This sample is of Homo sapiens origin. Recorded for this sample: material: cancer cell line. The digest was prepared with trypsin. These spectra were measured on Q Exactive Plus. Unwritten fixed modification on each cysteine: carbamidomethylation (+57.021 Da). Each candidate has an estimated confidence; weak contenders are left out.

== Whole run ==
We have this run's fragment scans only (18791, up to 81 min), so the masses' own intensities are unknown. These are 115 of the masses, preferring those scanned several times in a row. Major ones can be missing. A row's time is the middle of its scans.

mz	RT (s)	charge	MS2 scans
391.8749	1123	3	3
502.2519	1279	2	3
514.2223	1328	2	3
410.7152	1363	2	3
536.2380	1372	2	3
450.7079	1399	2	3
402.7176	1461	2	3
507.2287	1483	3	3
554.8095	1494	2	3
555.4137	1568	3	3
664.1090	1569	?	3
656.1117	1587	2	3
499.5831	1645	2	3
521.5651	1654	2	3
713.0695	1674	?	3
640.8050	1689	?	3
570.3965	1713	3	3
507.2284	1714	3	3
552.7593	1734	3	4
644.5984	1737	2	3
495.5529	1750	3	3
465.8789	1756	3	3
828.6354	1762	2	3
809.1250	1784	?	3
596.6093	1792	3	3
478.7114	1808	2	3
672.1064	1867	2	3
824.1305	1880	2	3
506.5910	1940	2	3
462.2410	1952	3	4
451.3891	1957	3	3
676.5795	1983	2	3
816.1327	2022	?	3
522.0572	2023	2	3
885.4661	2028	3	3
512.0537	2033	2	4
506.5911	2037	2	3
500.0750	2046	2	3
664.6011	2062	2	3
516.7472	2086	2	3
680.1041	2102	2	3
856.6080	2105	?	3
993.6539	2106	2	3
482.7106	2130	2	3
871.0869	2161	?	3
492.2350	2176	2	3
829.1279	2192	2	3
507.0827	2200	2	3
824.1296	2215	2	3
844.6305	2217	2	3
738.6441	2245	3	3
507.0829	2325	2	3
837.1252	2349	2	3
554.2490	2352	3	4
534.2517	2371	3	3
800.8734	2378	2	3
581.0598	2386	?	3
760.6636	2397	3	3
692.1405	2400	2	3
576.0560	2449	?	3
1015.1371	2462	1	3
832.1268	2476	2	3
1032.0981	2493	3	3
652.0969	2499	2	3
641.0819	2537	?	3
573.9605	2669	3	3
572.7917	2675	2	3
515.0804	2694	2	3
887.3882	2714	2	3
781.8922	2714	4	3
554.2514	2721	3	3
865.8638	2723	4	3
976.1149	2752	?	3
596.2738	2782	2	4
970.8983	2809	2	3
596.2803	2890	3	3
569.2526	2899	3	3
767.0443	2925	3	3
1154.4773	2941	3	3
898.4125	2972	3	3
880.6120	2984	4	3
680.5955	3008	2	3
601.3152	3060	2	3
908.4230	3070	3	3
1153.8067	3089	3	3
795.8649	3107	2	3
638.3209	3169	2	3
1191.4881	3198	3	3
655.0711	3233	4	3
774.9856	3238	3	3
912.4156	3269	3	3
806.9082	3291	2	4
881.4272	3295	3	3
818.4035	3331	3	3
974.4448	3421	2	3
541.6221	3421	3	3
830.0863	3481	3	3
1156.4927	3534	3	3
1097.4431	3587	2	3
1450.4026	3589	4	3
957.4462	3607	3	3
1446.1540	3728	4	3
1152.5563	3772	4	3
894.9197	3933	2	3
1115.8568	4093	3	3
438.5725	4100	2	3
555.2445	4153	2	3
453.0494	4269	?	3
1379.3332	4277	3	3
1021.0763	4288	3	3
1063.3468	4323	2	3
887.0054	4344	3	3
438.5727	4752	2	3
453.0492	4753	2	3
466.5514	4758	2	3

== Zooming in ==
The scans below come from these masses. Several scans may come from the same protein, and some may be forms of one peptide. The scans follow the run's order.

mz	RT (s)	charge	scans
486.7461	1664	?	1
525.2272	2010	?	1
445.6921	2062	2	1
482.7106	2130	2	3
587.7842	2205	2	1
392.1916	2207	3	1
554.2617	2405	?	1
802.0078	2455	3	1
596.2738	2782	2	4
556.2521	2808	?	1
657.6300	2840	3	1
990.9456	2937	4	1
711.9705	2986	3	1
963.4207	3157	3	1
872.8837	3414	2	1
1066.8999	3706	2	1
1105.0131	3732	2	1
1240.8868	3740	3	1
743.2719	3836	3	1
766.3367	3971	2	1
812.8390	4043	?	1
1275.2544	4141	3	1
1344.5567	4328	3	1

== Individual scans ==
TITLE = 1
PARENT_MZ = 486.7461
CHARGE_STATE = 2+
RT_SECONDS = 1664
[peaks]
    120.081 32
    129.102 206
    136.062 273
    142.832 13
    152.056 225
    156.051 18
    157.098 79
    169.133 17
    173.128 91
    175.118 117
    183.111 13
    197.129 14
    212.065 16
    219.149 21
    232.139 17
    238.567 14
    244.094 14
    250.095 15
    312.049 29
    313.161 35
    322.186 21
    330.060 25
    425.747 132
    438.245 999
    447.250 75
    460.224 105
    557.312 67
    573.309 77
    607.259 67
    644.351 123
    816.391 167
Suggested sequence: GVGDAINNGR - confident, 99%
Source protein: Laminin subunit alpha-3 (LAMA3, Q16787)
Annotated peaks: {"129.102": "a2", "816.391": "y8", "644.351": "y6", "175.118": "y1", "460.224": "y4", "157.098": "b2", "573.309": "y5", "232.139": "y2", "244.094": "int GDA"}

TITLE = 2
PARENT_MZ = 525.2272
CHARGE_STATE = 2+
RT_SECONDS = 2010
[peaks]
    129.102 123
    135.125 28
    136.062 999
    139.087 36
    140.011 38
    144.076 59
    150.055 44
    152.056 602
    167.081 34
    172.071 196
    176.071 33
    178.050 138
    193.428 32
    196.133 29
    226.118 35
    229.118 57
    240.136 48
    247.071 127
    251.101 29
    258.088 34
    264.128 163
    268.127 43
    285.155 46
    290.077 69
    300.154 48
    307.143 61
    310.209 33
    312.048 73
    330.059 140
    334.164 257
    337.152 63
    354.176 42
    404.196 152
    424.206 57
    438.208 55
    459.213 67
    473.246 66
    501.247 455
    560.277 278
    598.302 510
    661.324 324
Suggested sequence: NGLS(ph)PPPCK - confident, 99%
Source protein: Epithelial splicing regulatory protein 1 (ESRP1, Q6NXG1)
Annotated peaks: {"598.302": "y5", "501.247": "y4", "334.164": "y6-H3PO4²⁺", "172.071": "b2", "404.196": "y3", "129.102": "y1-H2O", "307.143": "y2", "144.076": "a2", "285.155": "b3", "268.127": "b3-NH3", "354.176": "b4-H3PO4"}

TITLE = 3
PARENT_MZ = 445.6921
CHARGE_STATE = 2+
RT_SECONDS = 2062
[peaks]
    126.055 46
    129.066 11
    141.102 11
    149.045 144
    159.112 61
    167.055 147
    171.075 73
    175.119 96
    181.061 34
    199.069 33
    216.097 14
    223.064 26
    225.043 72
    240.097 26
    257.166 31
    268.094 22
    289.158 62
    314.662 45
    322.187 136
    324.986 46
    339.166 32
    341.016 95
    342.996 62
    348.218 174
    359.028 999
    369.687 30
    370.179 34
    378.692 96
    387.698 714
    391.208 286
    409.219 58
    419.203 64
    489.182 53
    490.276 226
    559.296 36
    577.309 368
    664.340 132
Suggested sequence: QSSVS(ph)FR - probable, 95%
Source protein: Keratin, type II cytoskeletal 5 (KRT5, P13647) (or a close relative), a common contaminant
Annotated peaks: {"577.309": "y5-H3PO4", "391.208": "y3-H3PO4", "490.276": "y4-H3PO4", "322.187": "y2", "664.340": "y6-H3PO4", "175.119": "y1", "289.158": "y5-H3PO4²⁺", "489.182": "y3", "199.069": "b2-NH3", "216.097": "b2"}

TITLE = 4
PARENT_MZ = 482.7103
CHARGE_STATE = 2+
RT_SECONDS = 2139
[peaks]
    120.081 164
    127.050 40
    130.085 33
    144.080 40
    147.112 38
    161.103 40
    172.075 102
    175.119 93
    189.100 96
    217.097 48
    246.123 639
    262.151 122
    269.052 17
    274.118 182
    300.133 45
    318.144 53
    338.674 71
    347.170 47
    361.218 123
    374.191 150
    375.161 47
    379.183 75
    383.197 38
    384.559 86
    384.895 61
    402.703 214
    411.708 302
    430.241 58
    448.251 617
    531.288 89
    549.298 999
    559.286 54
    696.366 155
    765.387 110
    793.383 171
Suggested sequence: TS(ph)FTSVSR - probable, 95%
Source protein: Keratin, type II cytoskeletal 5 (KRT5, P13647) (or a close relative), a common contaminant
Annotated peaks: {"549.298": "y5", "448.251": "y4", "120.081": "imm F", "696.366": "y6", "361.218": "y3", "262.151": "y2", "765.387": "y7-H3PO4", "175.119": "y1", "531.288": "y5-H2O", "430.241": "y4-H2O", "318.144": "b3-H3PO4", "383.197": "y7-H3PO4²⁺", "269.052": "b2"}

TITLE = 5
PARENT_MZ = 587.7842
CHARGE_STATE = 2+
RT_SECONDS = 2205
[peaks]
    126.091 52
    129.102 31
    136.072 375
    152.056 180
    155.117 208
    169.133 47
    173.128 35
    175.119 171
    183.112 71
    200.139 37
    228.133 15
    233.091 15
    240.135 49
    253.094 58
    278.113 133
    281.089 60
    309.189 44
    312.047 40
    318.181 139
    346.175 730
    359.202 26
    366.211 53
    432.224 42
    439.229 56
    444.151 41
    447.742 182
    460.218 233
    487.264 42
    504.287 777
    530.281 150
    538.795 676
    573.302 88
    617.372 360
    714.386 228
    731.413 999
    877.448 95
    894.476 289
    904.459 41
Suggested sequence: S(ph)LYNLGGSKR - confident, 99%
Source protein: Keratin, type II cytoskeletal 5 (KRT5, P13647) (or a close relative), a common contaminant
Annotated peaks: {"731.413": "y7", "504.287": "y5", "346.175": "b3-H3PO4", "538.795": "p-H3PO4²⁺", "617.372": "y6", "894.476": "y8", "460.218": "b4-H3PO4", "714.386": "y7-NH3", "447.742": "y8²⁺", "175.119": "y1", "278.113": "int YN", "877.448": "y8-NH3", "573.302": "b5-H3PO4", "183.112": "b2-H3PO4", "281.089": "b2", "253.094": "a2", "439.229": "y8-NH3²⁺", "366.211": "y7²⁺", "309.189": "y6²⁺", "487.264": "y5-NH3", "444.151": "b3", "200.139": "int NL-CO", "228.133": "int NL"}

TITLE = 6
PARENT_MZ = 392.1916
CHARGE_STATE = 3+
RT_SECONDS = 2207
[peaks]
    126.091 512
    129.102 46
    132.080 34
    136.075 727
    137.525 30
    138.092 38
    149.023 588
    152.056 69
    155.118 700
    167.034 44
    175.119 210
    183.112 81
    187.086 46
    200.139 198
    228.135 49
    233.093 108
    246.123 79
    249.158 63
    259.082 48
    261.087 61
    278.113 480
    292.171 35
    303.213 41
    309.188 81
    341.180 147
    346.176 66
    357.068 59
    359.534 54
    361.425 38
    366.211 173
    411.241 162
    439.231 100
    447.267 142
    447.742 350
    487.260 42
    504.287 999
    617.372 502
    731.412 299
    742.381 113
Same neutral mass as scan 5, at another charge and at about the same time. Recurring here: scan 5's y1, y5, y6, y6²⁺, y7, y7²⁺ and y8²⁺.
Suggested sequence: S(ph)LYNLGGSKR - confident, 99%
Source protein: Keratin, type II cytoskeletal 5 (KRT5, P13647) (or a close relative), a common contaminant
Annotated peaks: {"504.287": "y5", "136.075": "imm Y", "617.372": "y6", "278.113": "int YN", "447.742": "y8²⁺", "731.412": "y7", "175.119": "y1", "200.139": "int NL-CO", "366.211": "y7²⁺", "447.267": "y4", "439.231": "y8-NH3²⁺", "309.188": "y6²⁺", "183.112": "b2-H3PO4", "346.176": "b3-H3PO4", "359.534": "p-H3PO4³⁺", "228.135": "int NL", "487.260": "y5-NH3", "303.213": "y2"}

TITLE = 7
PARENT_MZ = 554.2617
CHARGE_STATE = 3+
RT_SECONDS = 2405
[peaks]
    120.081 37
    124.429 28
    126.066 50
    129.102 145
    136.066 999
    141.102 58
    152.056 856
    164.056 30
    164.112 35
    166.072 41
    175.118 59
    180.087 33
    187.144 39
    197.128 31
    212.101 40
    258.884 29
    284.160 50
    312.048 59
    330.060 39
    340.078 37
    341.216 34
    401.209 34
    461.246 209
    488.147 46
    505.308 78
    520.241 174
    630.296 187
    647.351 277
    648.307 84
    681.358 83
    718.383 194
Suggested sequence: GPSPSPVGS(ph)PASVAQSR - unlikely, 35%; GPSPS(ph)PVGSPASVAQSR - unlikely, 25%; GPS(ph)PSPVGSPASVAQSR - unlikely, 25%
Localization is not certain.
Source protein: AT-rich interactive domain-containing protein 1A (ARID1A, O14497)
Annotated peaks for the leading candidate: {"647.351": "y6", "461.246": "y4", "718.383": "y7", "175.118": "y1", "284.160": "int SPV"}

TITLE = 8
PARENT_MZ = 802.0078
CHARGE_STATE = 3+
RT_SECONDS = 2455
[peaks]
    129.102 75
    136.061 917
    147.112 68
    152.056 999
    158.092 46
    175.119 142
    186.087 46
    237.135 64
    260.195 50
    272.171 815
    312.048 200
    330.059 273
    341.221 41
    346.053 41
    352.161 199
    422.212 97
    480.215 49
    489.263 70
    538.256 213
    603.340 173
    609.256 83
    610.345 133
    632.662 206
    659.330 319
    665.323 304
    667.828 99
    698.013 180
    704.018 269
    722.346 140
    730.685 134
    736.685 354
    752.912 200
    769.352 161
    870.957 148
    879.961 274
Suggested sequence: VDHGAEIITQS(ph)PGRSS(ph)VAS(ph)PR - unlikely, 35%; VDHGAEIITQS(ph)PGRS(ph)SVAS(ph)PR - unlikely, 35%; another sequence or form - unlikely, 30%
Localization is not certain.
Source protein: Microtubule-associated protein 2 (MAP2, P11137), if the peptide is right
Annotated peaks for the leading candidate: {"272.171": "y2", "538.256": "y10-H3PO4²⁺", "352.161": "b3", "769.352": "p-H3PO4³⁺", "175.119": "y1", "722.346": "b7", "609.256": "b6", "480.215": "b5", "158.092": "y1-NH3"}

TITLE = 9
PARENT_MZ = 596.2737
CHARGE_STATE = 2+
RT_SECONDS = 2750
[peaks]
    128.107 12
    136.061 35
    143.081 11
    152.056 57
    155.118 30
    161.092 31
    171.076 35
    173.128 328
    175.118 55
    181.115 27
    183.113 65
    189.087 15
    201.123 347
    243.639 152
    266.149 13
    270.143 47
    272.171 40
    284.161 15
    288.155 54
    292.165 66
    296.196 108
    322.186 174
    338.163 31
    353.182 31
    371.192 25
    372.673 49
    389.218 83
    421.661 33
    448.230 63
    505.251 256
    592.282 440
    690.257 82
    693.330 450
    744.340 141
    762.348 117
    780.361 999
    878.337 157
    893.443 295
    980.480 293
Suggested sequence: ISISTSGGS(ph)FR - confident, 98%
Source protein: Keratin, type II cytoskeletal 5 (KRT5, P13647) (or a close relative), a common contaminant
Annotated peaks: {"780.361": "y8-H3PO4", "693.330": "y7-H3PO4", "592.282": "y6-H3PO4", "201.123": "b2", "173.128": "a2", "893.443": "y9-H3PO4", "980.480": "y10-H3PO4", "505.251": "y5-H3PO4", "322.186": "y2", "878.337": "y8", "296.196": "b3-H2O", "690.257": "y6", "183.113": "b2-H2O", "448.230": "y4-H3PO4", "175.118": "y1", "288.155": "int SIS", "270.143": "int SIS-H2O", "171.076": "int ST-H2O", "161.092": "int ST-CO", "189.087": "int ST"}

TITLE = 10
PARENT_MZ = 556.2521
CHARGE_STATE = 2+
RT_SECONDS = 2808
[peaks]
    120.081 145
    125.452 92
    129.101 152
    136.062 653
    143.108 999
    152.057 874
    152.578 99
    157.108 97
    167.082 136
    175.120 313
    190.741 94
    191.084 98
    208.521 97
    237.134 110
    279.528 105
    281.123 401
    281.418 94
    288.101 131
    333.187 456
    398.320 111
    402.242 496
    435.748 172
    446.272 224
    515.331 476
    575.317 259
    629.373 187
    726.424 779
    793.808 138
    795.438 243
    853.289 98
Suggested sequence: SMS(ph)PNLLNR - probable, 90%; S(ph)MSPNLLNR - unlikely, 5%
Localization is not certain.
Source protein: Meiosis regulator and mRNA stability factor 1 (MARF1, Q9Y4F3)
Annotated peaks for the leading candidate: {"726.424": "y6", "402.242": "y3", "515.331": "y4", "175.120": "y1", "795.438": "y7-H3PO4", "629.373": "y5", "288.101": "b3-H3PO4", "191.084": "a2", "157.108": "y1-H2O"}

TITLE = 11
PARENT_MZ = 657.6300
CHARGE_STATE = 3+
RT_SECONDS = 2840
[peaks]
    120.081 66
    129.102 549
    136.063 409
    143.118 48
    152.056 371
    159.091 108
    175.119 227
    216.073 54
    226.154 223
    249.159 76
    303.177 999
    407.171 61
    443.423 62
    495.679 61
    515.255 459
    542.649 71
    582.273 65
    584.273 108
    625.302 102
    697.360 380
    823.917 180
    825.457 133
Suggested sequence: KPSGS(ph)PDLWKLS(ph)PDQR - possible, 55%; KPS(ph)GSPDLWKLS(ph)PDQR - unlikely, 35%
Localization is not certain.
Source protein: Chromosome alignment-maintaining phosphoprotein 1 (CHAMP1, Q96JM3)
Annotated peaks for the leading candidate: {"303.177": "y2", "515.255": "y4", "697.360": "y6-H3PO4", "175.119": "y1", "226.154": "b2", "825.457": "y7-H3PO4", "159.091": "imm W", "584.273": "y5-H3PO4"}

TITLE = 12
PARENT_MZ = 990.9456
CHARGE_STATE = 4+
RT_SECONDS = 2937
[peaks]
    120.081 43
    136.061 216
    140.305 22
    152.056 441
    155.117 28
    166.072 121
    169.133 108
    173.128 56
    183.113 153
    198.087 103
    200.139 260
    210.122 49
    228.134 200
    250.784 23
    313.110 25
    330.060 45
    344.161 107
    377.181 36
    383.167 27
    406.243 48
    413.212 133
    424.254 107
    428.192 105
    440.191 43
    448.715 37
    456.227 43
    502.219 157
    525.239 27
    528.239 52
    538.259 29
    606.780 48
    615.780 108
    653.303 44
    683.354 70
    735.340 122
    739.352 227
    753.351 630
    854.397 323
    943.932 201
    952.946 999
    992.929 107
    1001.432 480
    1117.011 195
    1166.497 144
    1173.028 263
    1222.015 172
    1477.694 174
Suggested sequence: QVPVMQGTGM(ox)QGASIQGGSQPGGFS(ph)PGQNQVTPQDHEK - probable, 90%
Source protein: Cleavage stimulation factor subunit 2 (CSTF2, P33240)
Annotated peaks: {"952.946": "y18-H3PO4²⁺", "753.351": "y6", "854.397": "y7", "200.139": "a2", "739.352": "y13²⁺", "228.134": "b2", "1477.694": "y13", "1222.015": "y23-NH3²⁺", "1166.497": "y22²⁺", "413.212": "y3", "735.340": "y6-H2O", "992.929": "y18-H2O²⁺", "424.254": "b4", "683.354": "b6", "528.239": "y4", "210.122": "b2-H2O", "406.243": "b4-H2O", "653.303": "y11-H2O²⁺", "456.227": "int PVMQ", "120.081": "imm F", "377.181": "y6²⁺", "525.239": "int PGQNQ"}

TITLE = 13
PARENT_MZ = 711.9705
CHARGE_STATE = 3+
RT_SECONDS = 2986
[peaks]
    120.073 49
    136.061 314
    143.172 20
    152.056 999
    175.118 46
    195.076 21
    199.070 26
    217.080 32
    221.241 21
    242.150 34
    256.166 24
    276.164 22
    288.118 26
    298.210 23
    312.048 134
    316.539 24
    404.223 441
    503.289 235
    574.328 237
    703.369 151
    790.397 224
Suggested sequence: LGASEAAAFDS(ph)DESEAVGATR - possible, 55%; LGAS(ph)EAAAFDSDESEAVGATR - unlikely, 35%
Localization is not certain.
Source protein: Protein KIBRA (WWC1, Q8IX03)
Annotated peaks for the leading candidate: {"404.223": "y4", "574.328": "y6", "503.289": "y5", "790.397": "y8", "703.369": "y7", "175.118": "y1", "242.150": "b3", "217.080": "int SE", "288.118": "int ASE", "199.070": "int SE-H2O", "276.164": "y2"}

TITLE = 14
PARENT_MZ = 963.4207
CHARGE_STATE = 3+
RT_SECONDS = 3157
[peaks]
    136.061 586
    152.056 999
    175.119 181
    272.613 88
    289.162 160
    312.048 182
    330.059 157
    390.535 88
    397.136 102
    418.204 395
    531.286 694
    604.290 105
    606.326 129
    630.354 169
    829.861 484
Suggested sequence: LTGPPSAGPGPAEPDSDDDSS(ph)DLVIENR - unlikely, 25%; LTGPPSAGPGPAEPDSDDDS(ph)SDLVIENR - unlikely, 20%; LTGPPSAGPGPAEPDS(ph)DDDSSDLVIENR - unlikely, 15%; another sequence or form - possible, 40%
Localization is not certain.
Source protein: Partitioning defective 6 homolog alpha (PARD6A, Q9NPB6), if the peptide is right
Annotated peaks for the leading candidate: {"531.286": "y4", "829.861": "y15-H3PO4²⁺", "418.204": "y3", "175.119": "y1", "630.354": "y5", "289.162": "y2", "606.326": "b7-H2O"}

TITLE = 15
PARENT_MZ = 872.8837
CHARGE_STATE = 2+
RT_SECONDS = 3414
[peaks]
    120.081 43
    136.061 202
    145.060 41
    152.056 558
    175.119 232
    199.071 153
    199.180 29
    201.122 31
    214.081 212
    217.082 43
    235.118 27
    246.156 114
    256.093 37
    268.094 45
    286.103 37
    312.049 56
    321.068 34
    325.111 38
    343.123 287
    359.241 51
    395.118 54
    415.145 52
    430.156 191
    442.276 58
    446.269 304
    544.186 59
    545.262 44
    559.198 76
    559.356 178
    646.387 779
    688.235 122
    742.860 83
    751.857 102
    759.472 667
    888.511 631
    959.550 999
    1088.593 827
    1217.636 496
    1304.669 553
Suggested sequence: SGS(ph)ESEEAELSLSLAR - probable, 90%; S(ph)GSESEEAELSLSLAR - unlikely, 10%
Localization is not certain.
Source protein: LysM and putative peptidoglycan-binding domain-containing protein 2 (LYSMD2, Q8IV50)
Annotated peaks for the leading candidate: {"959.550": "y9", "1088.593": "y10", "646.387": "y6", "759.472": "y7", "888.511": "y8", "1304.669": "y12", "1217.636": "y11", "446.269": "y4", "343.123": "b4-H3PO4", "175.119": "y1", "214.081": "b3-H3PO4", "430.156": "b5-H3PO4", "559.356": "y5", "199.071": "int ES-H2O", "688.235": "b7-H3PO4", "246.156": "y2", "559.198": "b6-H3PO4", "359.241": "y3", "217.082": "int ES", "145.060": "b2", "201.122": "int LS"}

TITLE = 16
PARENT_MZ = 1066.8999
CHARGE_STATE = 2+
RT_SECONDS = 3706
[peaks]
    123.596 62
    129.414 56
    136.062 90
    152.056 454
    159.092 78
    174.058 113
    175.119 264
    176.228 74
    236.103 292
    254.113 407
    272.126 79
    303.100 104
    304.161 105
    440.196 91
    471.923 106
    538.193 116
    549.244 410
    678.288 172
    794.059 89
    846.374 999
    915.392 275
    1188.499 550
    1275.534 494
Suggested sequence: (ac)-MEPSSWSGSES(ph)PAENMER - probable, 95%
Source protein: Transcriptional enhancer factor TEF-1 (TEAD1, P28347)
Annotated peaks: {"846.374": "y7", "1188.499": "y11-H3PO4", "1275.534": "y12-H3PO4", "549.244": "y4", "254.113": "int PSS-H2O", "915.392": "y8-H3PO4", "175.119": "y1", "678.288": "y5", "174.058": "b1", "304.161": "y2", "303.100": "b2", "272.126": "int PSS", "159.092": "imm W"}

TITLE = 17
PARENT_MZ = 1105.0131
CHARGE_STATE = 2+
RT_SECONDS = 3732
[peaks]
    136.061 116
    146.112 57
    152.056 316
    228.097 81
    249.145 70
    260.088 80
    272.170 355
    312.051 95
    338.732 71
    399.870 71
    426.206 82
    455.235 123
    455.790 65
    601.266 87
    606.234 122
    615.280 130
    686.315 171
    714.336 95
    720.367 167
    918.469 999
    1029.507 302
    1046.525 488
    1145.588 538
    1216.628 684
Suggested sequence: VYSSS(ph)EFLAVQPTPTFAER - unlikely, 30%; VYSS(ph)SEFLAVQPTPTFAER - unlikely, 25%; VYS(ph)SSEFLAVQPTPTFAER - unlikely, 20%; VY(ph)SSSEFLAVQPTPTFAER - unlikely, 15%
Localization is not certain.
Source protein: Microtubule-associated serine/threonine-protein kinase 3 (MAST3, O60307)
Annotated peaks for the leading candidate: {"918.469": "y8", "1216.628": "y11", "1145.588": "y10", "1046.525": "y9", "1029.507": "y9-NH3", "720.367": "y6"}

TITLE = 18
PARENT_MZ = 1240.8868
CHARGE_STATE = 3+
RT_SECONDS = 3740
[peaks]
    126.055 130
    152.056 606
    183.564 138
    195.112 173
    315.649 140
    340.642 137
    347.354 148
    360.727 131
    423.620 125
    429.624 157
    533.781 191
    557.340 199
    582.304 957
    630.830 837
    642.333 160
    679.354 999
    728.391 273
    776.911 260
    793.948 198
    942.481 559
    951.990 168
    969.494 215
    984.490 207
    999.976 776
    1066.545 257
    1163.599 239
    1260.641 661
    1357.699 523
Suggested sequence: TLGSQSFNTSDSAMLT(ph)PPSS(ph)PPPPPPPGEEPATLR - unlikely, 10%; T(ph)LGSQSFNTSDSAMLTPPSS(ph)PPPPPPPGEEPATLR - unlikely, 5%; TLGS(ph)QSFNTSDSAMLTPPSS(ph)PPPPPPPGEEPATLR - unlikely, 5%; TLGSQS(ph)FNTSDSAMLTPPSS(ph)PPPPPPPGEEPATLR - unlikely, 5%; another sequence or form - likely, 75%
Localization is not certain.
Source protein: [F-actin]-monooxygenase MICAL3 (MICAL3, Q7RTP6), if the peptide is right
Annotated peaks for the leading candidate: {"679.354": "y13²⁺", "582.304": "y11²⁺", "630.830": "y12²⁺", "1260.641": "y12", "1357.699": "y13", "1066.545": "y10", "1163.599": "y11", "969.494": "y9", "557.340": "y5", "533.781": "y10²⁺", "195.112": "int PP"}

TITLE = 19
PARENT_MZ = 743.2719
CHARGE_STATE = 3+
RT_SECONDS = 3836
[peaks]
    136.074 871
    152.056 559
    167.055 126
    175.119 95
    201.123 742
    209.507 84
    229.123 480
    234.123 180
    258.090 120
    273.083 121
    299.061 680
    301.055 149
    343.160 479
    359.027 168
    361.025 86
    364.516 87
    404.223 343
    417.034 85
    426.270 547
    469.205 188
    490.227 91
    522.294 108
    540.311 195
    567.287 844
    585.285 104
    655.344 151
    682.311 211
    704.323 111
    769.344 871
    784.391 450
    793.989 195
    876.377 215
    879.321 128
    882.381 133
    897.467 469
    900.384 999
Suggested sequence: S(ph)MGYDDLDYGMMSDYGTAR - likely, 75%; SMGYDDLDY(ph)GMMSDYGTAR - unlikely, 10%; SMGY(ph)DDLDYGMMSDYGTAR - unlikely, 5%
Localization is not certain.
Source protein: Catenin delta-1 (CTNND1, O60716)
Annotated peaks for the leading candidate: {"900.384": "y8", "136.074": "imm Y", "769.344": "y7", "567.287": "y5", "404.223": "y4", "682.311": "y6", "882.381": "y8-H2O", "879.321": "b8-H3PO4", "258.090": "b3-H3PO4", "175.119": "y1"}

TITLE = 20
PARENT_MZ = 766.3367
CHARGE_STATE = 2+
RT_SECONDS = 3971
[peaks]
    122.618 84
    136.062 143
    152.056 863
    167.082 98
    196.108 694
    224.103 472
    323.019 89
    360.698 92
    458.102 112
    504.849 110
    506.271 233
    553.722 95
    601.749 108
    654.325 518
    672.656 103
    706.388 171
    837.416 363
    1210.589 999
Suggested sequence: GS(ph)PPFEMLSPSFR - probable, 90%
Source protein: Retinoic acid receptor gamma (RARG, P13631)
Annotated peaks: {"1210.589": "y10", "654.325": "y11²⁺", "224.103": "b3-H3PO4", "506.271": "y4", "706.388": "y6"}

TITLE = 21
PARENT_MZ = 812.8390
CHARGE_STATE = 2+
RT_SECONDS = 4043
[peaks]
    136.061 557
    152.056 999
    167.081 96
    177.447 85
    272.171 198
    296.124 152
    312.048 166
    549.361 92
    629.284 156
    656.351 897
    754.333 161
Suggested sequence: (pyro)-QMPSESLDPAFS(ph)PR - possible, 60%; another sequence or form - possible, 40%
Source protein: BRISC complex subunit Abraxas 2 (ABRAXAS2, Q15018), if the peptide is right
Annotated peaks: {"656.351": "y6-H3PO4", "272.171": "y2", "754.333": "y6"}

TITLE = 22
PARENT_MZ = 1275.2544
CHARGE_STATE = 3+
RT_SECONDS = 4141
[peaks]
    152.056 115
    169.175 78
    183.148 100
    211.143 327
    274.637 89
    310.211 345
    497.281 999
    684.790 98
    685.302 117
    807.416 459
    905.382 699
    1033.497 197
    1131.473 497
Suggested sequence: EHASSCPPSITNSMVDIPIVLINGCPEPGSS(ph)PPQR - possible, 45%; EHASSCPPSITNSMVDIPIVLINGCPEPGS(ph)SPPQR - unlikely, 10%; another sequence or form - possible, 45%
Localization is not certain.
Source protein: Tensin-4 (TNS4, Q8IZW8), if the peptide is right
Annotated peaks for the leading candidate: {"497.281": "y4", "905.382": "y8", "1131.473": "y10", "807.416": "y8-H3PO4", "310.211": "int PIV", "211.143": "int IP", "1033.497": "y10-H3PO4", "183.148": "int IP-CO", "684.790": "b13²⁺"}

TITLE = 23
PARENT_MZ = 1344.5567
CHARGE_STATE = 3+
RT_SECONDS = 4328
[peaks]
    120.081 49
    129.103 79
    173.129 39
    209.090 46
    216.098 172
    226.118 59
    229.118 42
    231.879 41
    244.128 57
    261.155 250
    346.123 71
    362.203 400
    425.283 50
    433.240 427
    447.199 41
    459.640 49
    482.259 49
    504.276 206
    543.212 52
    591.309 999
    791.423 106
Suggested sequence: SQSEESASAFSADDLMSIDLAEQMANDS(ph)DDSISAATNK - unlikely, 25%; SQSEESAS(ph)AFSADDLMSIDLAEQMANDSDDSISAATNK - unlikely, 5%; SQS(ph)EESASAFSADDLMSIDLAEQMANDSDDSISAATNK - unlikely, 5%; SQSEESASAFS(ph)ADDLMSIDLAEQMANDSDDSISAATNK - unlikely, 5%; another sequence or form - possible, 60%
Localization is not certain.
Source protein: Double-strand break repair protein MRE11 (MRE11, P49959), if the peptide is right
Annotated peaks for the leading candidate: {"591.309": "y6", "433.240": "y4", "362.203": "y3", "261.155": "y2", "504.276": "y5", "216.098": "b2", "791.423": "y8", "129.103": "y1-H2O", "346.123": "int SEE", "244.128": "y2-NH3", "120.081": "imm F", "229.118": "int DL"}

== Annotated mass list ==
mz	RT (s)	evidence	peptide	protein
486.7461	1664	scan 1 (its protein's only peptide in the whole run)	GVGDAINNGR	LAMA3 (rests on one peptide)
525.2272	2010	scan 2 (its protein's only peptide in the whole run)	NGLS(ph)PPPCK	ESRP1 (rests on one peptide)
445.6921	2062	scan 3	QSSVS(ph)FR	KRT5 (or a close relative), a contaminant
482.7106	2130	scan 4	TS(ph)FTSVSR	KRT5 (or a close relative), a contaminant
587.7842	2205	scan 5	S(ph)LYNLGGSKR	KRT5 (or a close relative), a contaminant
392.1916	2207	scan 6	S(ph)LYNLGGSKR	KRT5 (or a close relative), a contaminant
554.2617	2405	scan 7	GPSPSPVGS(ph)PASVAQSR (site uncertain)	ARID1A
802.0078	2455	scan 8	VDHGAEIITQS(ph)PGRSS(ph)VAS(ph)PR (only a guess)	MAP2, if the peptide is right
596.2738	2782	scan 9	ISISTSGGS(ph)FR	KRT5 (or a close relative), a contaminant
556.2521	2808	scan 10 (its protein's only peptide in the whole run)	SMS(ph)PNLLNR (site uncertain)	MARF1 (rests on one peptide)
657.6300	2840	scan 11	KPSGS(ph)PDLWKLS(ph)PDQR (site uncertain)	CHAMP1
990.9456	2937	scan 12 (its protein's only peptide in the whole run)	QVPVMQGTGM(ox)QGASIQGGSQPGGFS(ph)PGQNQVTPQDHEK	CSTF2 (rests on one peptide)
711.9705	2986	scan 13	LGASEAAAFDS(ph)DESEAVGATR (site uncertain)	WWC1
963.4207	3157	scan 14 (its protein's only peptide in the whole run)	LTGPPSAGPGPAEPDSDDDSS(ph)DLVIENR (only a guess)	PARD6A, if the peptide is right (rests on one peptide)
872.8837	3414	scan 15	SGS(ph)ESEEAELSLSLAR (site uncertain)	LYSMD2
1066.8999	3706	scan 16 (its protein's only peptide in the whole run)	(ac)-MEPSSWSGSES(ph)PAENMER	TEAD1 (rests on one peptide)
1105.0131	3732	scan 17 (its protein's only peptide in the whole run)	VYSSS(ph)EFLAVQPTPTFAER (site uncertain)	MAST3 (rests on one peptide)
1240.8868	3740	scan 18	TLGSQSFNTSDSAMLT(ph)PPSS(ph)PPPPPPPGEEPATLR (only a guess)	MICAL3, if the peptide is right
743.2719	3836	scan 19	S(ph)MGYDDLDYGMMSDYGTAR (site uncertain)	CTNND1
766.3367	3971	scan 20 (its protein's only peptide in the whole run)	GS(ph)PPFEMLSPSFR	RARG (rests on one peptide)
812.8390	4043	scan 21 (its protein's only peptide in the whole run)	(pyro)-QMPSESLDPAFS(ph)PR (uncertain)	ABRAXAS2, if the peptide is right (rests on one peptide)
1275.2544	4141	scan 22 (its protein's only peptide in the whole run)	EHASSCPPSITNSMVDIPIVLINGCPEPGSS(ph)PPQR (only a guess)	TNS4, if the peptide is right (rests on one peptide)
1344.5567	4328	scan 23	SQSEESASAFSADDLMSIDLAEQMANDS(ph)DDSISAATNK (only a guess)	MRE11, if the peptide is right

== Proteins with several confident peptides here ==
- Scans 3, 4, 5, 6 and 9: 4 peptides of Keratin, type II cytoskeletal 5 (KRT5, P13647), a common contaminant. These scans cover residues 4-10, 30-37 and 64-84 of its 590 residues.